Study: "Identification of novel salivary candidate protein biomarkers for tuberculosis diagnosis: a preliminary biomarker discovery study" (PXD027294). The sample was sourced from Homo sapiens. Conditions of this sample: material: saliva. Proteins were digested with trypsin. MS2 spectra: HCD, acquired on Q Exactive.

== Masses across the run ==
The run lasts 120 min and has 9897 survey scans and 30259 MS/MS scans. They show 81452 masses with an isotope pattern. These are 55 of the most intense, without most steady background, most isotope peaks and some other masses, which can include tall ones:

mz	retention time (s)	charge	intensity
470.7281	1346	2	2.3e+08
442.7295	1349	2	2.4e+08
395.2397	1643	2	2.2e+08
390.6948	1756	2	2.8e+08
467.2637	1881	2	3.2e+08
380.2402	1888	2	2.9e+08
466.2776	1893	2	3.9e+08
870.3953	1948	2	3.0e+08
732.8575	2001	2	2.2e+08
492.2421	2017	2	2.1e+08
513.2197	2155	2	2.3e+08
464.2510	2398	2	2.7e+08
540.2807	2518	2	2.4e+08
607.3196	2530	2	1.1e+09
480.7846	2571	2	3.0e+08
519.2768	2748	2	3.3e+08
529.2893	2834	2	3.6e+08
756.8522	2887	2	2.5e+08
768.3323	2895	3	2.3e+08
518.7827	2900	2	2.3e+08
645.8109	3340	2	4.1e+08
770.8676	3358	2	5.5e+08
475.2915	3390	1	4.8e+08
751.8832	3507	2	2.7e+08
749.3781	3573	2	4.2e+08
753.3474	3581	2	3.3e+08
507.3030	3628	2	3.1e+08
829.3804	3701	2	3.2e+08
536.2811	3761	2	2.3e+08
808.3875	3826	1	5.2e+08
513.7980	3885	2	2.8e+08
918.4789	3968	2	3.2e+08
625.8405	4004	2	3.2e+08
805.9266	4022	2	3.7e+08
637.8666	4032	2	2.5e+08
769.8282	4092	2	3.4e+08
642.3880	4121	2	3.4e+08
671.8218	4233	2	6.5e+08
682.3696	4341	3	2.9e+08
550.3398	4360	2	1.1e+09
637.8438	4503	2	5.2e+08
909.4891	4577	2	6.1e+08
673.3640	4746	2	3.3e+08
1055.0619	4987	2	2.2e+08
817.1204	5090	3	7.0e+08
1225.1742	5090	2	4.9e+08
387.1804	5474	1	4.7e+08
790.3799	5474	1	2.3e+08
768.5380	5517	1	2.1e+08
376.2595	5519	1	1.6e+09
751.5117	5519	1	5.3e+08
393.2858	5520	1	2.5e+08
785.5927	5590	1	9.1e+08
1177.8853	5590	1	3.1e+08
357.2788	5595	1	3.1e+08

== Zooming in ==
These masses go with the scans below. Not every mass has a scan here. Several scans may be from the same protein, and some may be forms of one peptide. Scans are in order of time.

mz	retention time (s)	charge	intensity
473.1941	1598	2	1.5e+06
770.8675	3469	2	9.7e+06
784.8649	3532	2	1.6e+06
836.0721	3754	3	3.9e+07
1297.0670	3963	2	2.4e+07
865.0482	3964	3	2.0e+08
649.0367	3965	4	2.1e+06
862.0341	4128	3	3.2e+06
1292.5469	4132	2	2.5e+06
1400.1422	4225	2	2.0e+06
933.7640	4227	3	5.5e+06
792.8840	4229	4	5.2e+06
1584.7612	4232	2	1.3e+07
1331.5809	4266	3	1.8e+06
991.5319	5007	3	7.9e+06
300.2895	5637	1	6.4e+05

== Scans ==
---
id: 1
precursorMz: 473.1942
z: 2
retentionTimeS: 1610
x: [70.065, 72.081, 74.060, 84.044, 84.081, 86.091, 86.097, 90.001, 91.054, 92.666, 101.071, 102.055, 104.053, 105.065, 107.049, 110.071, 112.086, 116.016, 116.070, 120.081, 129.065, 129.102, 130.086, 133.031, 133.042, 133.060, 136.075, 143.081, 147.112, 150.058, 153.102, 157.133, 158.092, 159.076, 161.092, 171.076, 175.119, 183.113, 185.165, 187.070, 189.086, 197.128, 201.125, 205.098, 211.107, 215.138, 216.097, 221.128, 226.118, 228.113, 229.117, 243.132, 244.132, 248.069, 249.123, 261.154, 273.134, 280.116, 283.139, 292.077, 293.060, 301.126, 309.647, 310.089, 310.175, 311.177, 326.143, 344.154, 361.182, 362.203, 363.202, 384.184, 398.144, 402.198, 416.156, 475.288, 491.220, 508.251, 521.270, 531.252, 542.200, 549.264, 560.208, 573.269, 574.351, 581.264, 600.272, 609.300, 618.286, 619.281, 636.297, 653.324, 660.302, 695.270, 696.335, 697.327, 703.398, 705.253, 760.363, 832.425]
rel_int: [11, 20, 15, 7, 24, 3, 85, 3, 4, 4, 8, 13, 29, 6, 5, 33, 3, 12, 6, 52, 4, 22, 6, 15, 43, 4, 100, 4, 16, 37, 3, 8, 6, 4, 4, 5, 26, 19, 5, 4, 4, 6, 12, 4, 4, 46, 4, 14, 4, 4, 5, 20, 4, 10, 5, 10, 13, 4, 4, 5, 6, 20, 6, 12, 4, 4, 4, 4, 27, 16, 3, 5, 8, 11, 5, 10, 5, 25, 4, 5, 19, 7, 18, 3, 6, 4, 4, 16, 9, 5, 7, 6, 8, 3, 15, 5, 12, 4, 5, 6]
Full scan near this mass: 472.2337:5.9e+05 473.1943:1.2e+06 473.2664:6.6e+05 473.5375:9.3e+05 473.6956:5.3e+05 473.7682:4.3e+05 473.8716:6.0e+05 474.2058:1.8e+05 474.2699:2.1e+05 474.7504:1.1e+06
Call: KGDTFSC[+57.0215]M
ID confidence: 0.70
Protein: Immunoglobulin heavy constant alpha 1 (IGHA1, P01876), if the peptide is right
Marked peaks: 150.06 y1 | 310.09 y2 | 402.20 b4 | 549.26 b5 | 636.30 b6 | 292.08 y2-H2O | 283.14 b3-H2O | 384.18 b4-H2O | 531.25 b5-H2O | 618.29 b6-H2O | 309.65 b6-H2O(2+) | 521.27 a5 | 74.06 immonium T | 84.08 immonium K-NH3 | 104.05 immonium M | 120.08 immonium F | 133.04 immonium C(cam)

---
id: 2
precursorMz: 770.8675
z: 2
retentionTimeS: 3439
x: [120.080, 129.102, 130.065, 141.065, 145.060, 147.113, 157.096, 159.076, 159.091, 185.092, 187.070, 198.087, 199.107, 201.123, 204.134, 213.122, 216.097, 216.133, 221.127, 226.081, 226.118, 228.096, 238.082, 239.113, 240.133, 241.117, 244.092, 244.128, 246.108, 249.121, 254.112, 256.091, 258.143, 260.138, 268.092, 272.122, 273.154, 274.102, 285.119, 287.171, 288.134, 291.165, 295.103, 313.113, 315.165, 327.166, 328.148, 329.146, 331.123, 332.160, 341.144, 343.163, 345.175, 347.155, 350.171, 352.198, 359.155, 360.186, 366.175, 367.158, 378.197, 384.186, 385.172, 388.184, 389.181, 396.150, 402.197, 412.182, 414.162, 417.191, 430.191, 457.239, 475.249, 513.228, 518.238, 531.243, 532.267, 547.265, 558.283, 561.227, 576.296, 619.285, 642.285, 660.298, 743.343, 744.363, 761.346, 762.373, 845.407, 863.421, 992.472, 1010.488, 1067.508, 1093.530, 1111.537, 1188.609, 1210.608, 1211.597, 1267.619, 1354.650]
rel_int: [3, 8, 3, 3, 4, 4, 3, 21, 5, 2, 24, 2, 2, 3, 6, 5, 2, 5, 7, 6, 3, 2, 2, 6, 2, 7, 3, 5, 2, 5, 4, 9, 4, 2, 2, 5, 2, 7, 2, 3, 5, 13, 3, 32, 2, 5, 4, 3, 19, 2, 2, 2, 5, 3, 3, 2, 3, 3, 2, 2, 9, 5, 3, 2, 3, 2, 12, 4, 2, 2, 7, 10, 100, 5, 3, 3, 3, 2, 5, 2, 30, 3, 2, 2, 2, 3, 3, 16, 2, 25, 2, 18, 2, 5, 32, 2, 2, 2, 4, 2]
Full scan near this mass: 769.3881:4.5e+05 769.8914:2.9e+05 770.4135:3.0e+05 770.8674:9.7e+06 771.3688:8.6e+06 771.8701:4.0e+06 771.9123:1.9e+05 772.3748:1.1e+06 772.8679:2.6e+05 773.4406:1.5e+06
Call: DASGVTFTWTPSSGK
ID confidence: 0.99
Protein: Immunoglobulin heavy constant alpha 1 (IGHA1, P01876)
Marked peaks: 147.11 y1 | 204.13 y2 | 291.17 y3 | 378.20 y4 | 475.25 y5 | 576.30 y6 | 762.37 y7 | 863.42 y8 | 1010.49 y9 | 1111.54 y10 | 1210.61 y11 | 1267.62 y12 | 1354.65 y13 | 187.07 b2 | 274.10 b3 | 331.12 b4 | 430.19 b5 | 531.24 b6 | 129.10 y1-H2O | 273.15 y3-H2O | 360.19 y4-H2O | 457.24 y5-H2O | 558.28 y6-H2O | 744.36 y7-H2O | 845.41 y8-H2O | 992.47 y9-H2O | 1093.53 y10-H2O | 547.27 y10-H2O(2+) | 256.09 b3-H2O | 313.11 b4-H2O | 412.18 b5-H2O | 513.23 b6-H2O | 660.30 b7-H2O | 761.35 b8-H2O | 159.08 a2 | 246.11 a3 | 402.20 a5 | 145.06 internal SG | 157.10 internal GV | 185.09 internal PS | 198.09 internal ASG-H2O | 199.11 internal TP | 201.12 internal VT | 216.10 internal ASG | 221.13 internal TF-CO | 226.12 internal SGV-H2O | 240.13 internal GVT-H2O | 244.13 internal SGV | 249.12 internal TF | 254.11 internal PSS-H2O | 258.14 internal GVT | 260.14 internal TW-CO | 272.12 internal PSS | 288.13 internal TW | 315.17 internal ASGV | 329.15 internal PSSG | 332.16 internal TFT-H2O | 345.18 internal SGVT | 350.17 internal TFT | 389.18 internal TWT | 120.08 immonium F | 159.09 immonium W

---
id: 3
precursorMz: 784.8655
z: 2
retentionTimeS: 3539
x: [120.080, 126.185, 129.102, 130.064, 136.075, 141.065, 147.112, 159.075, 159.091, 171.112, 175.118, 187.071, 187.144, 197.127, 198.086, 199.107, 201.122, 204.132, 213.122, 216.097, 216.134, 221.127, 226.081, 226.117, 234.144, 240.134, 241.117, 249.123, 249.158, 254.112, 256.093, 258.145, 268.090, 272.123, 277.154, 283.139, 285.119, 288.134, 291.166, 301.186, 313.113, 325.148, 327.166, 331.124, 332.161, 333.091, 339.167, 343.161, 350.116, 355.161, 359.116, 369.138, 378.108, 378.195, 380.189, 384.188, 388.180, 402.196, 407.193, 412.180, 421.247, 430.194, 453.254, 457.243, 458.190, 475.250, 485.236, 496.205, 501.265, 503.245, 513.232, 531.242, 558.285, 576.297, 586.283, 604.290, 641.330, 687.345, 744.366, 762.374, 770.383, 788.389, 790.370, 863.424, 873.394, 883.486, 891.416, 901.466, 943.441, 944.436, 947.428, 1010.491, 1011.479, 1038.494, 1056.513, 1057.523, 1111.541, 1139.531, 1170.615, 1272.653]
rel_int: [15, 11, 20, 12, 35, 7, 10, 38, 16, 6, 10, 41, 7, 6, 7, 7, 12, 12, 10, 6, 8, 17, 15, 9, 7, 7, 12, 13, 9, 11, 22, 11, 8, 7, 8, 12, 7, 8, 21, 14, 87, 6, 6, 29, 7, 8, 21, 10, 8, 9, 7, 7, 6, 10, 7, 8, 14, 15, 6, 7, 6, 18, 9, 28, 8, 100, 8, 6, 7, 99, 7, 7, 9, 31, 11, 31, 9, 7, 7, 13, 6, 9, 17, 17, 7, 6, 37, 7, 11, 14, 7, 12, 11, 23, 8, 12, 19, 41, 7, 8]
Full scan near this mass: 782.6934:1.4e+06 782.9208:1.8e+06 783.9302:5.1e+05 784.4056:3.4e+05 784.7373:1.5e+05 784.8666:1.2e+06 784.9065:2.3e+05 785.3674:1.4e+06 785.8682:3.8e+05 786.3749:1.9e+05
Call: DASGVTFT[+27.9949]WTPSSGK
ID confidence: 0.45
Alternatives: DASGVTFTWT[+27.9949]PSSGK - 0.25; DASGVTFTWTPS[+27.9949]SGK - 0.15
The doubt is over which residue is modified.
Protein: Immunoglobulin heavy constant alpha 1 (IGHA1, P01876)
Marked peaks for the first candidate: 147.11 y1 | 204.13 y2 | 291.17 y3 | 378.20 y4 | 475.25 y5 | 576.30 y6 | 762.37 y7 | 891.42 y8 | 1038.49 y9 | 1139.53 y10 | 187.07 b2 | 331.12 b4 | 430.19 b5 | 531.24 b6 | 129.10 y1-H2O | 457.24 y5-H2O | 558.29 y6-H2O | 744.37 y7-H2O | 873.39 y8-H2O | 256.09 b3-H2O | 313.11 b4-H2O | 412.18 b5-H2O | 513.23 b6-H2O | 159.08 a2 | 402.20 a5 | 503.25 a6 | 171.11 internal TP-CO | 198.09 internal ASG-H2O | 199.11 internal TP | 201.12 internal VT | 216.10 internal ASG | 221.13 internal TF-CO | 240.13 internal GVT-H2O | 249.12 internal TF | 254.11 internal PSS-H2O | 258.15 internal GVT | 272.12 internal PSS | 288.13 internal WT | 120.08 immonium F | 159.09 immonium W

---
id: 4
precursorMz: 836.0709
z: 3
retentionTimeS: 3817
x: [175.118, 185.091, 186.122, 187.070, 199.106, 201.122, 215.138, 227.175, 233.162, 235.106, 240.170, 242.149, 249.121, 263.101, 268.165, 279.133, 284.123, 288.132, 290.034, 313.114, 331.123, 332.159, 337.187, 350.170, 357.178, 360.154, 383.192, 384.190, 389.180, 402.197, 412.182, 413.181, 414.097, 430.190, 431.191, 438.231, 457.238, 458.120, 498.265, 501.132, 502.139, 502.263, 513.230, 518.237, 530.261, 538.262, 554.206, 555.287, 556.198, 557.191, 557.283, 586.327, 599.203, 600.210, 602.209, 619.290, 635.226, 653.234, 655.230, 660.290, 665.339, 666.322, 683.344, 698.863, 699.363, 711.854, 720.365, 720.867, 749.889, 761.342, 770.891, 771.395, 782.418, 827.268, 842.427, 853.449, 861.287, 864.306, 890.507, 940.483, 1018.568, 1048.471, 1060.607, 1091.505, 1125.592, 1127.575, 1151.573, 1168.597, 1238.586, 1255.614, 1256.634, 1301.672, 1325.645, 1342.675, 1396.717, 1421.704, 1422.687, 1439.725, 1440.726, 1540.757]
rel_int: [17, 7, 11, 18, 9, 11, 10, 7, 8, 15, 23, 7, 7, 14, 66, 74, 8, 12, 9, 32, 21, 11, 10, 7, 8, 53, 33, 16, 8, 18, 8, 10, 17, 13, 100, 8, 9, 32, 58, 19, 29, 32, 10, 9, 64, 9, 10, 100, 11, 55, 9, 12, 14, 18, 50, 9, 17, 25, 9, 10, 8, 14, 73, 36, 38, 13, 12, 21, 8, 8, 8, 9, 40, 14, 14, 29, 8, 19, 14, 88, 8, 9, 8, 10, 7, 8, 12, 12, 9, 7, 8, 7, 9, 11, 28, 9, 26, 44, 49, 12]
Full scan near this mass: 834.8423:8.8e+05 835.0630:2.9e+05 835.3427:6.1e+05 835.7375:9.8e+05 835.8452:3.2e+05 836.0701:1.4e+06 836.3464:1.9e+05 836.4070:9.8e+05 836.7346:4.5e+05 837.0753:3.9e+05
Call: no reliable match

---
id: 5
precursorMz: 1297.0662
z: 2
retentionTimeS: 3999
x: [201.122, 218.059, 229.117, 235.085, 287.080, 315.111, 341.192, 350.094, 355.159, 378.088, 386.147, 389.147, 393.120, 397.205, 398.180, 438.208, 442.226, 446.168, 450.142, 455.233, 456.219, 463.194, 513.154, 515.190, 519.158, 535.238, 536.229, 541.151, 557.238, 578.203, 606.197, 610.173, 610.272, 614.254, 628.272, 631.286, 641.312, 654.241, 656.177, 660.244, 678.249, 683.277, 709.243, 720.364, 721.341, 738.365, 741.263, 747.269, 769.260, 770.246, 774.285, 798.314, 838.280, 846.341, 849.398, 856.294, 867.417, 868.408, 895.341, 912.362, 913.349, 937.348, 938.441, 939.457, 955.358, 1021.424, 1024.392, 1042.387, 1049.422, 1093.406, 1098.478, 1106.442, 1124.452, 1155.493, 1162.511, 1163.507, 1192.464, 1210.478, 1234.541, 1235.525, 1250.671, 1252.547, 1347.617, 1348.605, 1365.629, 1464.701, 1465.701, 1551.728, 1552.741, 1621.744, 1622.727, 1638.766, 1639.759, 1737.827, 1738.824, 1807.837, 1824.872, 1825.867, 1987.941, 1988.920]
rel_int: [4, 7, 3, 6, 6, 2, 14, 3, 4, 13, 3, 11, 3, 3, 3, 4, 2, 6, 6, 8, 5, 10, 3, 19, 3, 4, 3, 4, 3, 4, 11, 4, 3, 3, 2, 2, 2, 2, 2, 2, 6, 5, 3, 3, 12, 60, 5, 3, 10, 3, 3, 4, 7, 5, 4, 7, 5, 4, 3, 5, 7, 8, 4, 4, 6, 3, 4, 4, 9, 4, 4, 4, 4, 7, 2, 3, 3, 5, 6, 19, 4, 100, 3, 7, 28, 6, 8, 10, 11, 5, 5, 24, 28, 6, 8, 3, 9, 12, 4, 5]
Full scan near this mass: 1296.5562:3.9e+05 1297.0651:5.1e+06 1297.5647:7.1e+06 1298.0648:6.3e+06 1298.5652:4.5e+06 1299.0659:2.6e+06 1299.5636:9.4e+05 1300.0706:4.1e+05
Call: DLC[+57.0215]GC[+57.0215]YSVSSVLPGC[+57.0215]AEPWNHGK
ID confidence: 0.99
Protein: Immunoglobulin heavy constant alpha 1 (IGHA1, P01876)
Marked peaks: 341.19 y3 | 455.23 y4 | 641.31 y5 | 738.37 y6 | 938.44 y8 | 1098.48 y9 | 1155.49 y10 | 1252.55 y11 | 1365.63 y12 | 1464.70 y13 | 1551.73 y14 | 1638.77 y15 | 1737.83 y16 | 1824.87 y17 | 229.12 b2 | 389.15 b3 | 446.17 b4 | 606.20 b5 | 769.26 b6 | 856.29 b7 | 955.36 b8 | 1042.39 b9 | 438.21 y4-NH3 | 721.34 y6-NH3 | 849.40 y7-H2O | 1234.54 y11-H2O | 1235.53 y11-NH3 | 1347.62 y12-H2O | 1348.61 y12-NH3 | 1621.74 y15-NH3 | 1807.84 y17-NH3 | 838.28 b7-H2O | 937.35 b8-H2O | 1210.48 b11-H2O | 201.12 a2 | 578.20 a5 | 741.26 a6 | 218.06 internal C[+57.0215]G | 315.11 internal PGC[+57.0215] | 378.09 internal C[+57.0215]GC[+57.0215] | 386.15 internal PGC[+57.0215]A | 398.18 internal PWN | 515.19 internal PGC[+57.0215]AE | 535.24 internal PWNH | 541.15 internal C[+57.0215]GC[+57.0215]Y | 1465.70 y13 13C | 1552.74 y14 13C | 1639.76 y15 13C | 1738.82 y16 13C | 1825.87 y17 13C

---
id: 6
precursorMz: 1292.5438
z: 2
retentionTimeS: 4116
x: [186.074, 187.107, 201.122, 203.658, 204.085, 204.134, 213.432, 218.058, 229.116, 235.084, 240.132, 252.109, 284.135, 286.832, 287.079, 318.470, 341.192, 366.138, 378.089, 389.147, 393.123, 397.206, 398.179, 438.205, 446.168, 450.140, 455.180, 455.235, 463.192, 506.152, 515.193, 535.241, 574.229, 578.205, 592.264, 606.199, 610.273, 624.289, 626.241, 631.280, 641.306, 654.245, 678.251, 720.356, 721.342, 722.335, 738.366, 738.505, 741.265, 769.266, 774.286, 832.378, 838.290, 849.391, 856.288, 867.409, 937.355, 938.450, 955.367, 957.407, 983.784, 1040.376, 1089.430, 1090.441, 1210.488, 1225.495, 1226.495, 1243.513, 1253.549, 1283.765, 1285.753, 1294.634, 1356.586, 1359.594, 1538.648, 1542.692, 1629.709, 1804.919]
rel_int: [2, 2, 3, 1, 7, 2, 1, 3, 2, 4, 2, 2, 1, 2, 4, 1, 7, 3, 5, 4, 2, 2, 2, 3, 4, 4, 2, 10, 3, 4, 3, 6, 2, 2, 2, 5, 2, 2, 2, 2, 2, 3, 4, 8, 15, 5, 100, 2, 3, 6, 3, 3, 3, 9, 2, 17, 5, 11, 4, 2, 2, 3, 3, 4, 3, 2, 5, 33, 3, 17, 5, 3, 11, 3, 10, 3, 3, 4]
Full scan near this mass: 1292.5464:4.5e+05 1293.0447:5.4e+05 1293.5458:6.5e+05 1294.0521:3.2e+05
Against scan 5, this peptide measures about 9.04 Da lighter. The peaks in common include that scan's b6, b7, b8, y3, y4, y5, y6 and y8. Shifted by that mass: that scan's y9 to 1089.43, y11 to 1243.51, y12 to 1356.59, y14 to 1542.69, y15 to 1629.71.
Call: DLC[+57.0215]GC[+57.0215]YSVSSVLPGC[+47.9847]AEPWNHGK
ID confidence: 0.90
Protein: Immunoglobulin heavy constant alpha 1 (IGHA1, P01876)
Marked peaks: 204.13 y2 | 341.19 y3 | 455.24 y4 | 641.31 y5 | 738.37 y6 | 867.41 y7 | 938.45 y8 | 1089.43 y9 | 1243.51 y11 | 1356.59 y12 | 1542.69 y14 | 1629.71 y15 | 229.12 b2 | 389.15 b3 | 446.17 b4 | 606.20 b5 | 769.27 b6 | 856.29 b7 | 955.37 b8 | 187.11 y2-NH3 | 438.21 y4-NH3 | 624.29 y5-NH3 | 721.34 y6-NH3 | 849.39 y7-H2O | 1225.50 y11-H2O | 1226.50 y11-NH3 | 838.29 b7-H2O | 937.36 b8-H2O | 1210.49 b11-H2O | 201.12 a2 | 578.21 a5 | 741.27 a6 | 218.06 internal C[+57.0215]G | 252.11 internal NH | 378.09 internal C[+57.0215]GC[+57.0215] | 398.18 internal PWN | 506.15 internal PGC[+47.9847]AE | 535.24 internal PWNH | 592.26 internal PWNHG | 1090.44 y9 13C

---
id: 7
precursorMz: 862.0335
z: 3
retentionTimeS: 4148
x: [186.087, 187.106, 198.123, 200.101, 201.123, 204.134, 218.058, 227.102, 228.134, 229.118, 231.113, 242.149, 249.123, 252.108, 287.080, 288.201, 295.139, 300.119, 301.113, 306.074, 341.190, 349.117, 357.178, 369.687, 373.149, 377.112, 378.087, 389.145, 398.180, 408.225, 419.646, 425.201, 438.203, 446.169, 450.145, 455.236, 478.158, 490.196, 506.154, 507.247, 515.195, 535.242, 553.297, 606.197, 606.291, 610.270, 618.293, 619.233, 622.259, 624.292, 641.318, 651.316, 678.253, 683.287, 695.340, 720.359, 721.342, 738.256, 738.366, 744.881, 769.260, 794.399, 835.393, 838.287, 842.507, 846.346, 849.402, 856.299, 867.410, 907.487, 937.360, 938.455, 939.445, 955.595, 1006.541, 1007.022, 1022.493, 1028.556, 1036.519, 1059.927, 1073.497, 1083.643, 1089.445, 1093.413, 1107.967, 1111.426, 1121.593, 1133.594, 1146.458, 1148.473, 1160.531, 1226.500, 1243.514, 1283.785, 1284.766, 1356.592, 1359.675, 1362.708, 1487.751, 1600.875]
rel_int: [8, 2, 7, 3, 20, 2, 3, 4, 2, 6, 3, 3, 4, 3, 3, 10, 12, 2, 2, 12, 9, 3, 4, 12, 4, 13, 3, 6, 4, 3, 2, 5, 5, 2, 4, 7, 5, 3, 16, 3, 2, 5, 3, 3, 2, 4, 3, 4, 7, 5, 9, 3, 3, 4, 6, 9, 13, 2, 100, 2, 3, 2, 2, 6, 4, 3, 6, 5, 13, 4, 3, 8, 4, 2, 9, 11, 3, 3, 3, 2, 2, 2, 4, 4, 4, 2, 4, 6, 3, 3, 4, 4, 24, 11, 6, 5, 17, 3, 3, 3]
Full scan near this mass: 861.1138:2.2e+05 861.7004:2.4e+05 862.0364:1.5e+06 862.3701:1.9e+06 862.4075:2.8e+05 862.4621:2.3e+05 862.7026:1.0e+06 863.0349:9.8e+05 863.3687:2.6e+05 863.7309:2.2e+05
Same neutral mass as scan 6, in a different charge state. The peaks in common include that scan's y4, y5, y6, y7, y8, y9, y11 and y12.
Call: DLC[+57.0215]GC[+57.0215]YSVSSVLPGC[+47.9847]AEPWNHGK
ID confidence: 0.90
Protein: Immunoglobulin heavy constant alpha 1 (IGHA1, P01876)
Marked peaks: 204.13 y2 | 341.19 y3 | 455.24 y4 | 641.32 y5 | 738.37 y6 | 369.69 y6(2+) | 867.41 y7 | 938.46 y8 | 1089.45 y9 | 1146.46 y10 | 1243.51 y11 | 622.26 y11(2+) | 1356.59 y12 | 229.12 b2 | 389.15 b3 | 446.17 b4 | 606.20 b5 | 769.26 b6 | 856.30 b7 | 187.11 y2-NH3 | 438.20 y4-NH3 | 624.29 y5-NH3 | 721.34 y6-NH3 | 849.40 y7-H2O | 425.20 y7-H2O(2+) | 1226.50 y11-NH3 | 838.29 b7-H2O | 937.36 b8-H2O | 1111.43 b10-H2O | 201.12 a2 | 218.06 internal C[+57.0215]G | 227.10 internal EP | 252.11 internal NH | 306.07 internal PGC[+47.9847] | 377.11 internal PGC[+47.9847]A | 378.09 internal C[+57.0215]GC[+57.0215] | 398.18 internal PWN | 506.15 internal PGC[+47.9847]AE | 535.24 internal PWNH

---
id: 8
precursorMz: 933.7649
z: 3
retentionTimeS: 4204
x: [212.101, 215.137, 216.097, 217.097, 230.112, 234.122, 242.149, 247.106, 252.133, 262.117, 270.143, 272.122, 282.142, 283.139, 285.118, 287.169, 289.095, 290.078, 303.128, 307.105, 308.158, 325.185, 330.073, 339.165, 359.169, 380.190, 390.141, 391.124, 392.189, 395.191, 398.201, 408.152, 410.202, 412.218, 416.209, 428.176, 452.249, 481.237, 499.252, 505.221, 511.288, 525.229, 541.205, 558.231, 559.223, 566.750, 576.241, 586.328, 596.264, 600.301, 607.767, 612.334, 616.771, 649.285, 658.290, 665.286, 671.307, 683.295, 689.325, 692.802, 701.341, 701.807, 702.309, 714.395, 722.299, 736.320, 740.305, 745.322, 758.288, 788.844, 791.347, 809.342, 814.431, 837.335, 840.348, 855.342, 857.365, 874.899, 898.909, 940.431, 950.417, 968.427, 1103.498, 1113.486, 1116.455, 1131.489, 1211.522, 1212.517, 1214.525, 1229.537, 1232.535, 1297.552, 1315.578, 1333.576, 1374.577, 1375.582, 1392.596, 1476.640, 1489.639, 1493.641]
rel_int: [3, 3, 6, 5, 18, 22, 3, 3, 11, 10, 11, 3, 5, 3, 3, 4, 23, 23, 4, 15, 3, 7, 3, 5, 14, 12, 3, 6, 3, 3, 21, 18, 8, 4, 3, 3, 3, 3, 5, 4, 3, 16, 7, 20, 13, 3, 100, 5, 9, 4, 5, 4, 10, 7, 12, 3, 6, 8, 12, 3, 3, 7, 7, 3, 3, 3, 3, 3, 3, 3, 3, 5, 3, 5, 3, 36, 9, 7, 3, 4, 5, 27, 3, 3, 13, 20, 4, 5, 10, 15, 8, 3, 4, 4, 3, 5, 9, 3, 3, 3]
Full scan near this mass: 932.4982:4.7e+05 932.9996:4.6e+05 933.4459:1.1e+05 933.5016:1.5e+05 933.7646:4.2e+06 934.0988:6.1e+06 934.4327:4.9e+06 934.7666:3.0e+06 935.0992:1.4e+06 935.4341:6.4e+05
Call: NFPPSQDASGDLYTTSSQLTLPATQC[+57.0215]
ID confidence: 0.90
Protein: Immunoglobulin heavy constant alpha 1 (IGHA1, P01876) (or a close relative)
Marked peaks: 307.11 y2 | 408.15 y3 | 576.24 y5 | 689.33 y6 | 262.12 b2 | 359.17 b3 | 671.31 b6 | 1116.46 b11 | 1229.54 b12 | 1392.60 b13 | 1493.64 b14 | 289.10 y2-H2O | 290.08 y2-NH3 | 390.14 y3-H2O | 391.12 y3-NH3 | 558.23 y5-H2O | 840.35 b8-NH3 | 1211.52 b12-H2O | 1212.52 b12-NH3 | 1374.58 b13-H2O | 1375.58 b13-NH3 | 234.12 a2 | 212.10 internal TQ-H2O | 215.14 internal LT | 216.10 internal SQ | 230.11 internal TQ | 242.15 internal QL | 252.13 internal PAT-H2O | 270.14 internal PAT | 282.14 internal PPS | 285.12 internal SSQ-H2O | 303.13 internal SSQ | 398.20 internal PATQ | 410.20 internal PPSQ | 416.21 internal SSQL | 428.18 internal PSQD | 525.23 internal PPSQD | 596.26 internal PPSQDA

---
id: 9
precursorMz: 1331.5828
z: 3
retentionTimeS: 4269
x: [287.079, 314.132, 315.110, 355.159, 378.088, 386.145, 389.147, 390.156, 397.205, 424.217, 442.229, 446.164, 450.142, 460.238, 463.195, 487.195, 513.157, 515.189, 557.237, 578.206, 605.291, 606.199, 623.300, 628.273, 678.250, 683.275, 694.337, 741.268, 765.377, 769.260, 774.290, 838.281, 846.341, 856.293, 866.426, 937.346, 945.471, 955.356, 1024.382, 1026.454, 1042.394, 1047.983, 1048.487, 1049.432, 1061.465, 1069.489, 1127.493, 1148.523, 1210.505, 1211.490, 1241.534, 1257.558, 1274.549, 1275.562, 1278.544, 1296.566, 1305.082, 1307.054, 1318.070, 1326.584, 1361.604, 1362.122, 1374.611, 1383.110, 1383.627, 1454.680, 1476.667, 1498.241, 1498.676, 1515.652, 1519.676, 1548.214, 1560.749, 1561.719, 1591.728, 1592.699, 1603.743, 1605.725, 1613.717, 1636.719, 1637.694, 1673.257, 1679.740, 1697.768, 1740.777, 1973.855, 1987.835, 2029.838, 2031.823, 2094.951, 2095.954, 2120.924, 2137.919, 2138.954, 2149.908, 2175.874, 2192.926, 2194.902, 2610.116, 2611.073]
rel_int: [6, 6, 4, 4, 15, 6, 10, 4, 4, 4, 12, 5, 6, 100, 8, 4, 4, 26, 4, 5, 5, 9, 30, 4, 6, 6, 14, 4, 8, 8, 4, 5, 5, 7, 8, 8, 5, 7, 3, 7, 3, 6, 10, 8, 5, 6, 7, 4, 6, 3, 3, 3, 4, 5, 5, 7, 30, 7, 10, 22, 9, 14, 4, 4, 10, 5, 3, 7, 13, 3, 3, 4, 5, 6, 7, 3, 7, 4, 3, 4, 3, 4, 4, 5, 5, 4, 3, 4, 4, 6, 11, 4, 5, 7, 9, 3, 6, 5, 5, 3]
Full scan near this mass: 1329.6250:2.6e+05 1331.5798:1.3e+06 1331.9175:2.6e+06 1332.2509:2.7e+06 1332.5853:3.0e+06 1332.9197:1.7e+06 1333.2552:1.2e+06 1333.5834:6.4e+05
Call: unidentified

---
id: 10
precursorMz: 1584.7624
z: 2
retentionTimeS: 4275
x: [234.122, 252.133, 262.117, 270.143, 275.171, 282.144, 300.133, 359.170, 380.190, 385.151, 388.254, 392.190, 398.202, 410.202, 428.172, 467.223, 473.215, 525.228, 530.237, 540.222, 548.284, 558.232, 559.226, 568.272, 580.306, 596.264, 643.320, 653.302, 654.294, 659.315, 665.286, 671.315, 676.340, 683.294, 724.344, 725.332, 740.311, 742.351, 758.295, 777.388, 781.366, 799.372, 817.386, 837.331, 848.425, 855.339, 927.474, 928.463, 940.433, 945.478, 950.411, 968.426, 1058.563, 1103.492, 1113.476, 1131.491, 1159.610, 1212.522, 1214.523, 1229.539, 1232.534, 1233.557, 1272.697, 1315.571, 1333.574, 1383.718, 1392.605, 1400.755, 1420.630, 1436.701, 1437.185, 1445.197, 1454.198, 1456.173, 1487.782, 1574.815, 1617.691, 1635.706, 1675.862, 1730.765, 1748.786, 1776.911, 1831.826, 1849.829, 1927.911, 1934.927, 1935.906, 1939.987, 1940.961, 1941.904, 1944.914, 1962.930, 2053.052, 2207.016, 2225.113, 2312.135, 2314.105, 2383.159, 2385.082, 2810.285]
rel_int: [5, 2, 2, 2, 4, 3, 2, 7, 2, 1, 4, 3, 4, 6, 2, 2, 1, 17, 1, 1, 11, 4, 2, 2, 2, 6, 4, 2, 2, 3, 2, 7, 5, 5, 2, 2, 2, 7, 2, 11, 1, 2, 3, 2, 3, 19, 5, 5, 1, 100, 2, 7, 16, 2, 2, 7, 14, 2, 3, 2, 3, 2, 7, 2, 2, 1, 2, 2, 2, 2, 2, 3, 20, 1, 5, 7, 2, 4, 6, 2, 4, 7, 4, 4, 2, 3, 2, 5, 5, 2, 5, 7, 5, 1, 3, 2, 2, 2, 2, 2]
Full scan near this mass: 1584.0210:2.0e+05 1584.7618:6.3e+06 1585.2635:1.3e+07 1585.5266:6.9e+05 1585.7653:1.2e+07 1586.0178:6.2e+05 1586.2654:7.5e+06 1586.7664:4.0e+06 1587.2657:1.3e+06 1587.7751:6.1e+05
Compared with scan 8, the neutral mass is about 369.24 Da heavier. Shared peaks include scan 8's b2, b3, b6, b12 and b13. Moved by the same mass: scan 8's y2 to 676.34 (y6 here), y3 to 777.39 (y7 here), y5 to 945.48 (y9 here), y6 to 1058.56 (y10 here).
Call: NFPPSQDASGDLYTTSSQLTLPATQC[+57.0215]LAGK
ID confidence: 0.99
Protein: Immunoglobulin heavy constant alpha 1 (IGHA1, P01876)
Marked peaks: 275.17 y3 | 388.25 y4 | 548.28 y5 | 676.34 y6 | 777.39 y7 | 848.43 y8 | 945.48 y9 | 1058.56 y10 | 1159.61 y11 | 1272.70 y12 | 1400.76 y13 | 1487.78 y14 | 1574.82 y15 | 1675.86 y16 | 1776.91 y17 | 1939.99 y18 | 2053.05 y19 | 2225.11 y21 | 2312.14 y22 | 2383.16 y23 | 1454.20 y28(2+) | 262.12 b2 | 359.17 b3 | 671.32 b6 | 1229.54 b12 | 1392.61 b13 | 659.32 y6-NH3 | 927.47 y9-H2O | 1383.72 y13-NH3 | 1445.20 y28-H2O(2+) | 653.30 b6-H2O | 1212.52 b12-NH3 | 2207.02 b21-NH3 | 234.12 a2 | 643.32 a6 | 252.13 internal PAT-H2O | 270.14 internal PAT | 282.14 internal PPS | 398.20 internal PATQ | 410.20 internal PPSQ | 428.17 internal PSQD | 473.22 internal QC[+57.0215]LA | 525.23 internal PPSQD | 558.23 internal PATQC[+57.0215] | 596.26 internal PPSQDA

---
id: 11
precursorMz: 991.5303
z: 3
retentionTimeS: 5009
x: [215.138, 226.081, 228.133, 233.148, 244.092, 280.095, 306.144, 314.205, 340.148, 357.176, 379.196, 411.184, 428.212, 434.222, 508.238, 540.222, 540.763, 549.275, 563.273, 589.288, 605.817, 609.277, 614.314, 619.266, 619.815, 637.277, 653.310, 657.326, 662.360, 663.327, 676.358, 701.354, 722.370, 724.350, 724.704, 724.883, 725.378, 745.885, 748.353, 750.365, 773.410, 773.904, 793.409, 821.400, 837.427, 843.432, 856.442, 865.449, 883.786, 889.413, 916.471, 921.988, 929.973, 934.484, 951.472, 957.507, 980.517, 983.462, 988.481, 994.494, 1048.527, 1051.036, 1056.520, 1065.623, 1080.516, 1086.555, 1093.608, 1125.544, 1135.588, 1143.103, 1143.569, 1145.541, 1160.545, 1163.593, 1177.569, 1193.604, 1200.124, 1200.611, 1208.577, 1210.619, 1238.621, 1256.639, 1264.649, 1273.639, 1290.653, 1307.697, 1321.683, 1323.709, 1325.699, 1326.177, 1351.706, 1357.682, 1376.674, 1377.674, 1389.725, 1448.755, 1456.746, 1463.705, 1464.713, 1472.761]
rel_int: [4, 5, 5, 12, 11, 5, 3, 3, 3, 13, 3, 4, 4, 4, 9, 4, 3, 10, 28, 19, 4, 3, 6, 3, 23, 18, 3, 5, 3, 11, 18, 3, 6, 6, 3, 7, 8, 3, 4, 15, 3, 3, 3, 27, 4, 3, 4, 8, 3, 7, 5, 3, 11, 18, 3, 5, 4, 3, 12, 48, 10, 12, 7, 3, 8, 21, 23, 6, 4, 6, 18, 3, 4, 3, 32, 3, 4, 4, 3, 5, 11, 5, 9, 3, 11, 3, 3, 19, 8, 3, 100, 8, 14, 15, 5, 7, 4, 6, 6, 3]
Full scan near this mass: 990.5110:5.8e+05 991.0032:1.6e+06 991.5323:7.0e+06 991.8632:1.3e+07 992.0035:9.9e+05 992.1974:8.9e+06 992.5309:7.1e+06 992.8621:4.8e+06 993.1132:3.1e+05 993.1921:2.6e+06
Call: SGNTFRPEVHLLPPPSEELALNELVTL
ID confidence: 0.99
Protein: Immunoglobulin heavy constant alpha 1 (IGHA1, P01876) (or a close relative)
Marked peaks: 233.15 y2 | 889.41 b8 | 988.48 b9 | 1125.54 b10 | 563.27 b10(2+) | 1238.62 b11 | 619.82 b11(2+) | 1351.71 b12 | 676.36 b12(2+) | 1448.76 b13 | 724.88 b13(2+) | 773.41 b14(2+) | 865.45 b16(2+) | 929.97 b17(2+) | 994.49 b18(2+) | 1051.04 b19(2+) | 1086.56 b20(2+) | 1143.10 b21(2+) | 1200.12 b22(2+) | 1264.65 b23(2+) | 215.14 y2-H2O | 314.21 y3-H2O | 856.44 b16-H2O(2+) | 1323.71 a12 | 226.08 internal NE-H2O | 228.13 internal LN | 244.09 internal NE | 357.18 internal LNE | 379.20 internal PPPS | 411.18 internal PPSE | 428.21 internal ALNE | 508.24 internal PPPSE | 637.28 internal PPPSEE | 653.31 internal PPSEEL | 725.38 b13(2+) 13C | 773.90 b14(2+) 13C

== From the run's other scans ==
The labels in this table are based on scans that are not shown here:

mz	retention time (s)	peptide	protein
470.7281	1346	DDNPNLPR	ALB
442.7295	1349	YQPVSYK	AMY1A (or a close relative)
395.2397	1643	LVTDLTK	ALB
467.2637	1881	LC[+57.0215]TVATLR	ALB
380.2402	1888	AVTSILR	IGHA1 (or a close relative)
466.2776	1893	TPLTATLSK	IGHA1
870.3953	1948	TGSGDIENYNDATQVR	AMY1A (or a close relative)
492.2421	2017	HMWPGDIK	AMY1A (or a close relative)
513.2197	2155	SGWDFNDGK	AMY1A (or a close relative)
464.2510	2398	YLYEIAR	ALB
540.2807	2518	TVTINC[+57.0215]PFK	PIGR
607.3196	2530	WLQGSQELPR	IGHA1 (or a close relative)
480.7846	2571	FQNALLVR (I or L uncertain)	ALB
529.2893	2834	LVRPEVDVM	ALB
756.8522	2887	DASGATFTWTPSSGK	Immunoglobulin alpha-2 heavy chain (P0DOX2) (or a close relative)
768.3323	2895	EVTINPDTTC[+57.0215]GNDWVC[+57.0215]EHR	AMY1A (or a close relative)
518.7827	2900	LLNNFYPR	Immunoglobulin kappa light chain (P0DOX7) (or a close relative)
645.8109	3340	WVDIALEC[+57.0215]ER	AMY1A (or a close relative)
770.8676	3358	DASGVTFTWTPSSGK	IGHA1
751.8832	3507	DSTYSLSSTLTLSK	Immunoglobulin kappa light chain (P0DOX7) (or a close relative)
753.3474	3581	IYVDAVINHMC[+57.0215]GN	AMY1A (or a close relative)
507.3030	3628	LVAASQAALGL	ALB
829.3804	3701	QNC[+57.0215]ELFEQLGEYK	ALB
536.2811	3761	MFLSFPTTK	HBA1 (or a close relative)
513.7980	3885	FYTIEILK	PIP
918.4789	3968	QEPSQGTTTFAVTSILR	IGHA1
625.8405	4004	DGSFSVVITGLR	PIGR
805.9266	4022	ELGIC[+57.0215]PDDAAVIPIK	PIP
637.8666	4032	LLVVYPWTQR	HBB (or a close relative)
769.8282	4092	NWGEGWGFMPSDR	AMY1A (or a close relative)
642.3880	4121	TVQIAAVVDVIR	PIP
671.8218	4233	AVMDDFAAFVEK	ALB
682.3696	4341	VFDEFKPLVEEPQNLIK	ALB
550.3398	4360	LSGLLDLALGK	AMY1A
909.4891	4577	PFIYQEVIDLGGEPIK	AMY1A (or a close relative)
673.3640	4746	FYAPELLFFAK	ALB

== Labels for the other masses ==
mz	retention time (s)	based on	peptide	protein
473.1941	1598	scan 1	KGDTFSC[+57.0215]M (uncertain)	IGHA1, if the peptide is right
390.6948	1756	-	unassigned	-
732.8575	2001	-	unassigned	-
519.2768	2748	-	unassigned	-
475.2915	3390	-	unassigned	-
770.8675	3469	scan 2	DASGVTFTWTPSSGK	IGHA1
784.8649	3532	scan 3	DASGVTFT[+27.9949]WTPSSGK (site uncertain)	IGHA1
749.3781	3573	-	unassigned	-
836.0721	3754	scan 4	unassigned	-
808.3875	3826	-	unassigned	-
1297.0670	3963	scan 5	DLC[+57.0215]GC[+57.0215]YSVSSVLPGC[+57.0215]AEPWNHGK	IGHA1
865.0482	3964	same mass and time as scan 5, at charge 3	DLC[+57.0215]GC[+57.0215]YSVSSVLPGC[+57.0215]AEPWNHGK	IGHA1
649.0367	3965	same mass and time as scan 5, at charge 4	DLC[+57.0215]GC[+57.0215]YSVSSVLPGC[+57.0215]AEPWNHGK	IGHA1
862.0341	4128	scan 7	DLC[+57.0215]GC[+57.0215]YSVSSVLPGC[+47.9847]AEPWNHGK	IGHA1
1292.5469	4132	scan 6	DLC[+57.0215]GC[+57.0215]YSVSSVLPGC[+47.9847]AEPWNHGK	IGHA1
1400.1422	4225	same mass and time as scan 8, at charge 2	NFPPSQDASGDLYTTSSQLTLPATQC[+57.0215]	IGHA1 (or a close relative)
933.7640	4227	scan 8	NFPPSQDASGDLYTTSSQLTLPATQC[+57.0215]	IGHA1 (or a close relative)
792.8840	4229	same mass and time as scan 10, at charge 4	NFPPSQDASGDLYTTSSQLTLPATQC[+57.0215]LAGK	IGHA1
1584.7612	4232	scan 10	NFPPSQDASGDLYTTSSQLTLPATQC[+57.0215]LAGK	IGHA1
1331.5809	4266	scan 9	unassigned	-
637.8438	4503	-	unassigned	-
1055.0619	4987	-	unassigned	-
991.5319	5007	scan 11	SGNTFRPEVHLLPPPSEELALNELVTL	IGHA1 (or a close relative)
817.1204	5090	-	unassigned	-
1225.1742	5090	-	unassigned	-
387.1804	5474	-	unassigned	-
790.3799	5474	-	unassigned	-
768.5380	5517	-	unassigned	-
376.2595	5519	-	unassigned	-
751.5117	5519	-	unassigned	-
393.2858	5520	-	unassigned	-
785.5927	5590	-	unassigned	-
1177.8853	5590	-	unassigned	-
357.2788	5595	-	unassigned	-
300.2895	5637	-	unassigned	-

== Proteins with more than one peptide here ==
- Scans 2, 3, 5, 6, 7, 8, 10 and 11: 5 peptides of Immunoglobulin heavy constant alpha 1 (IGHA1, P01876). These scans cover residues 52-81, 154-168, 178-200 and 222-248 of its 398 residues. 2 of the peptides could also come from a close relative. Scan 1 may belong here too.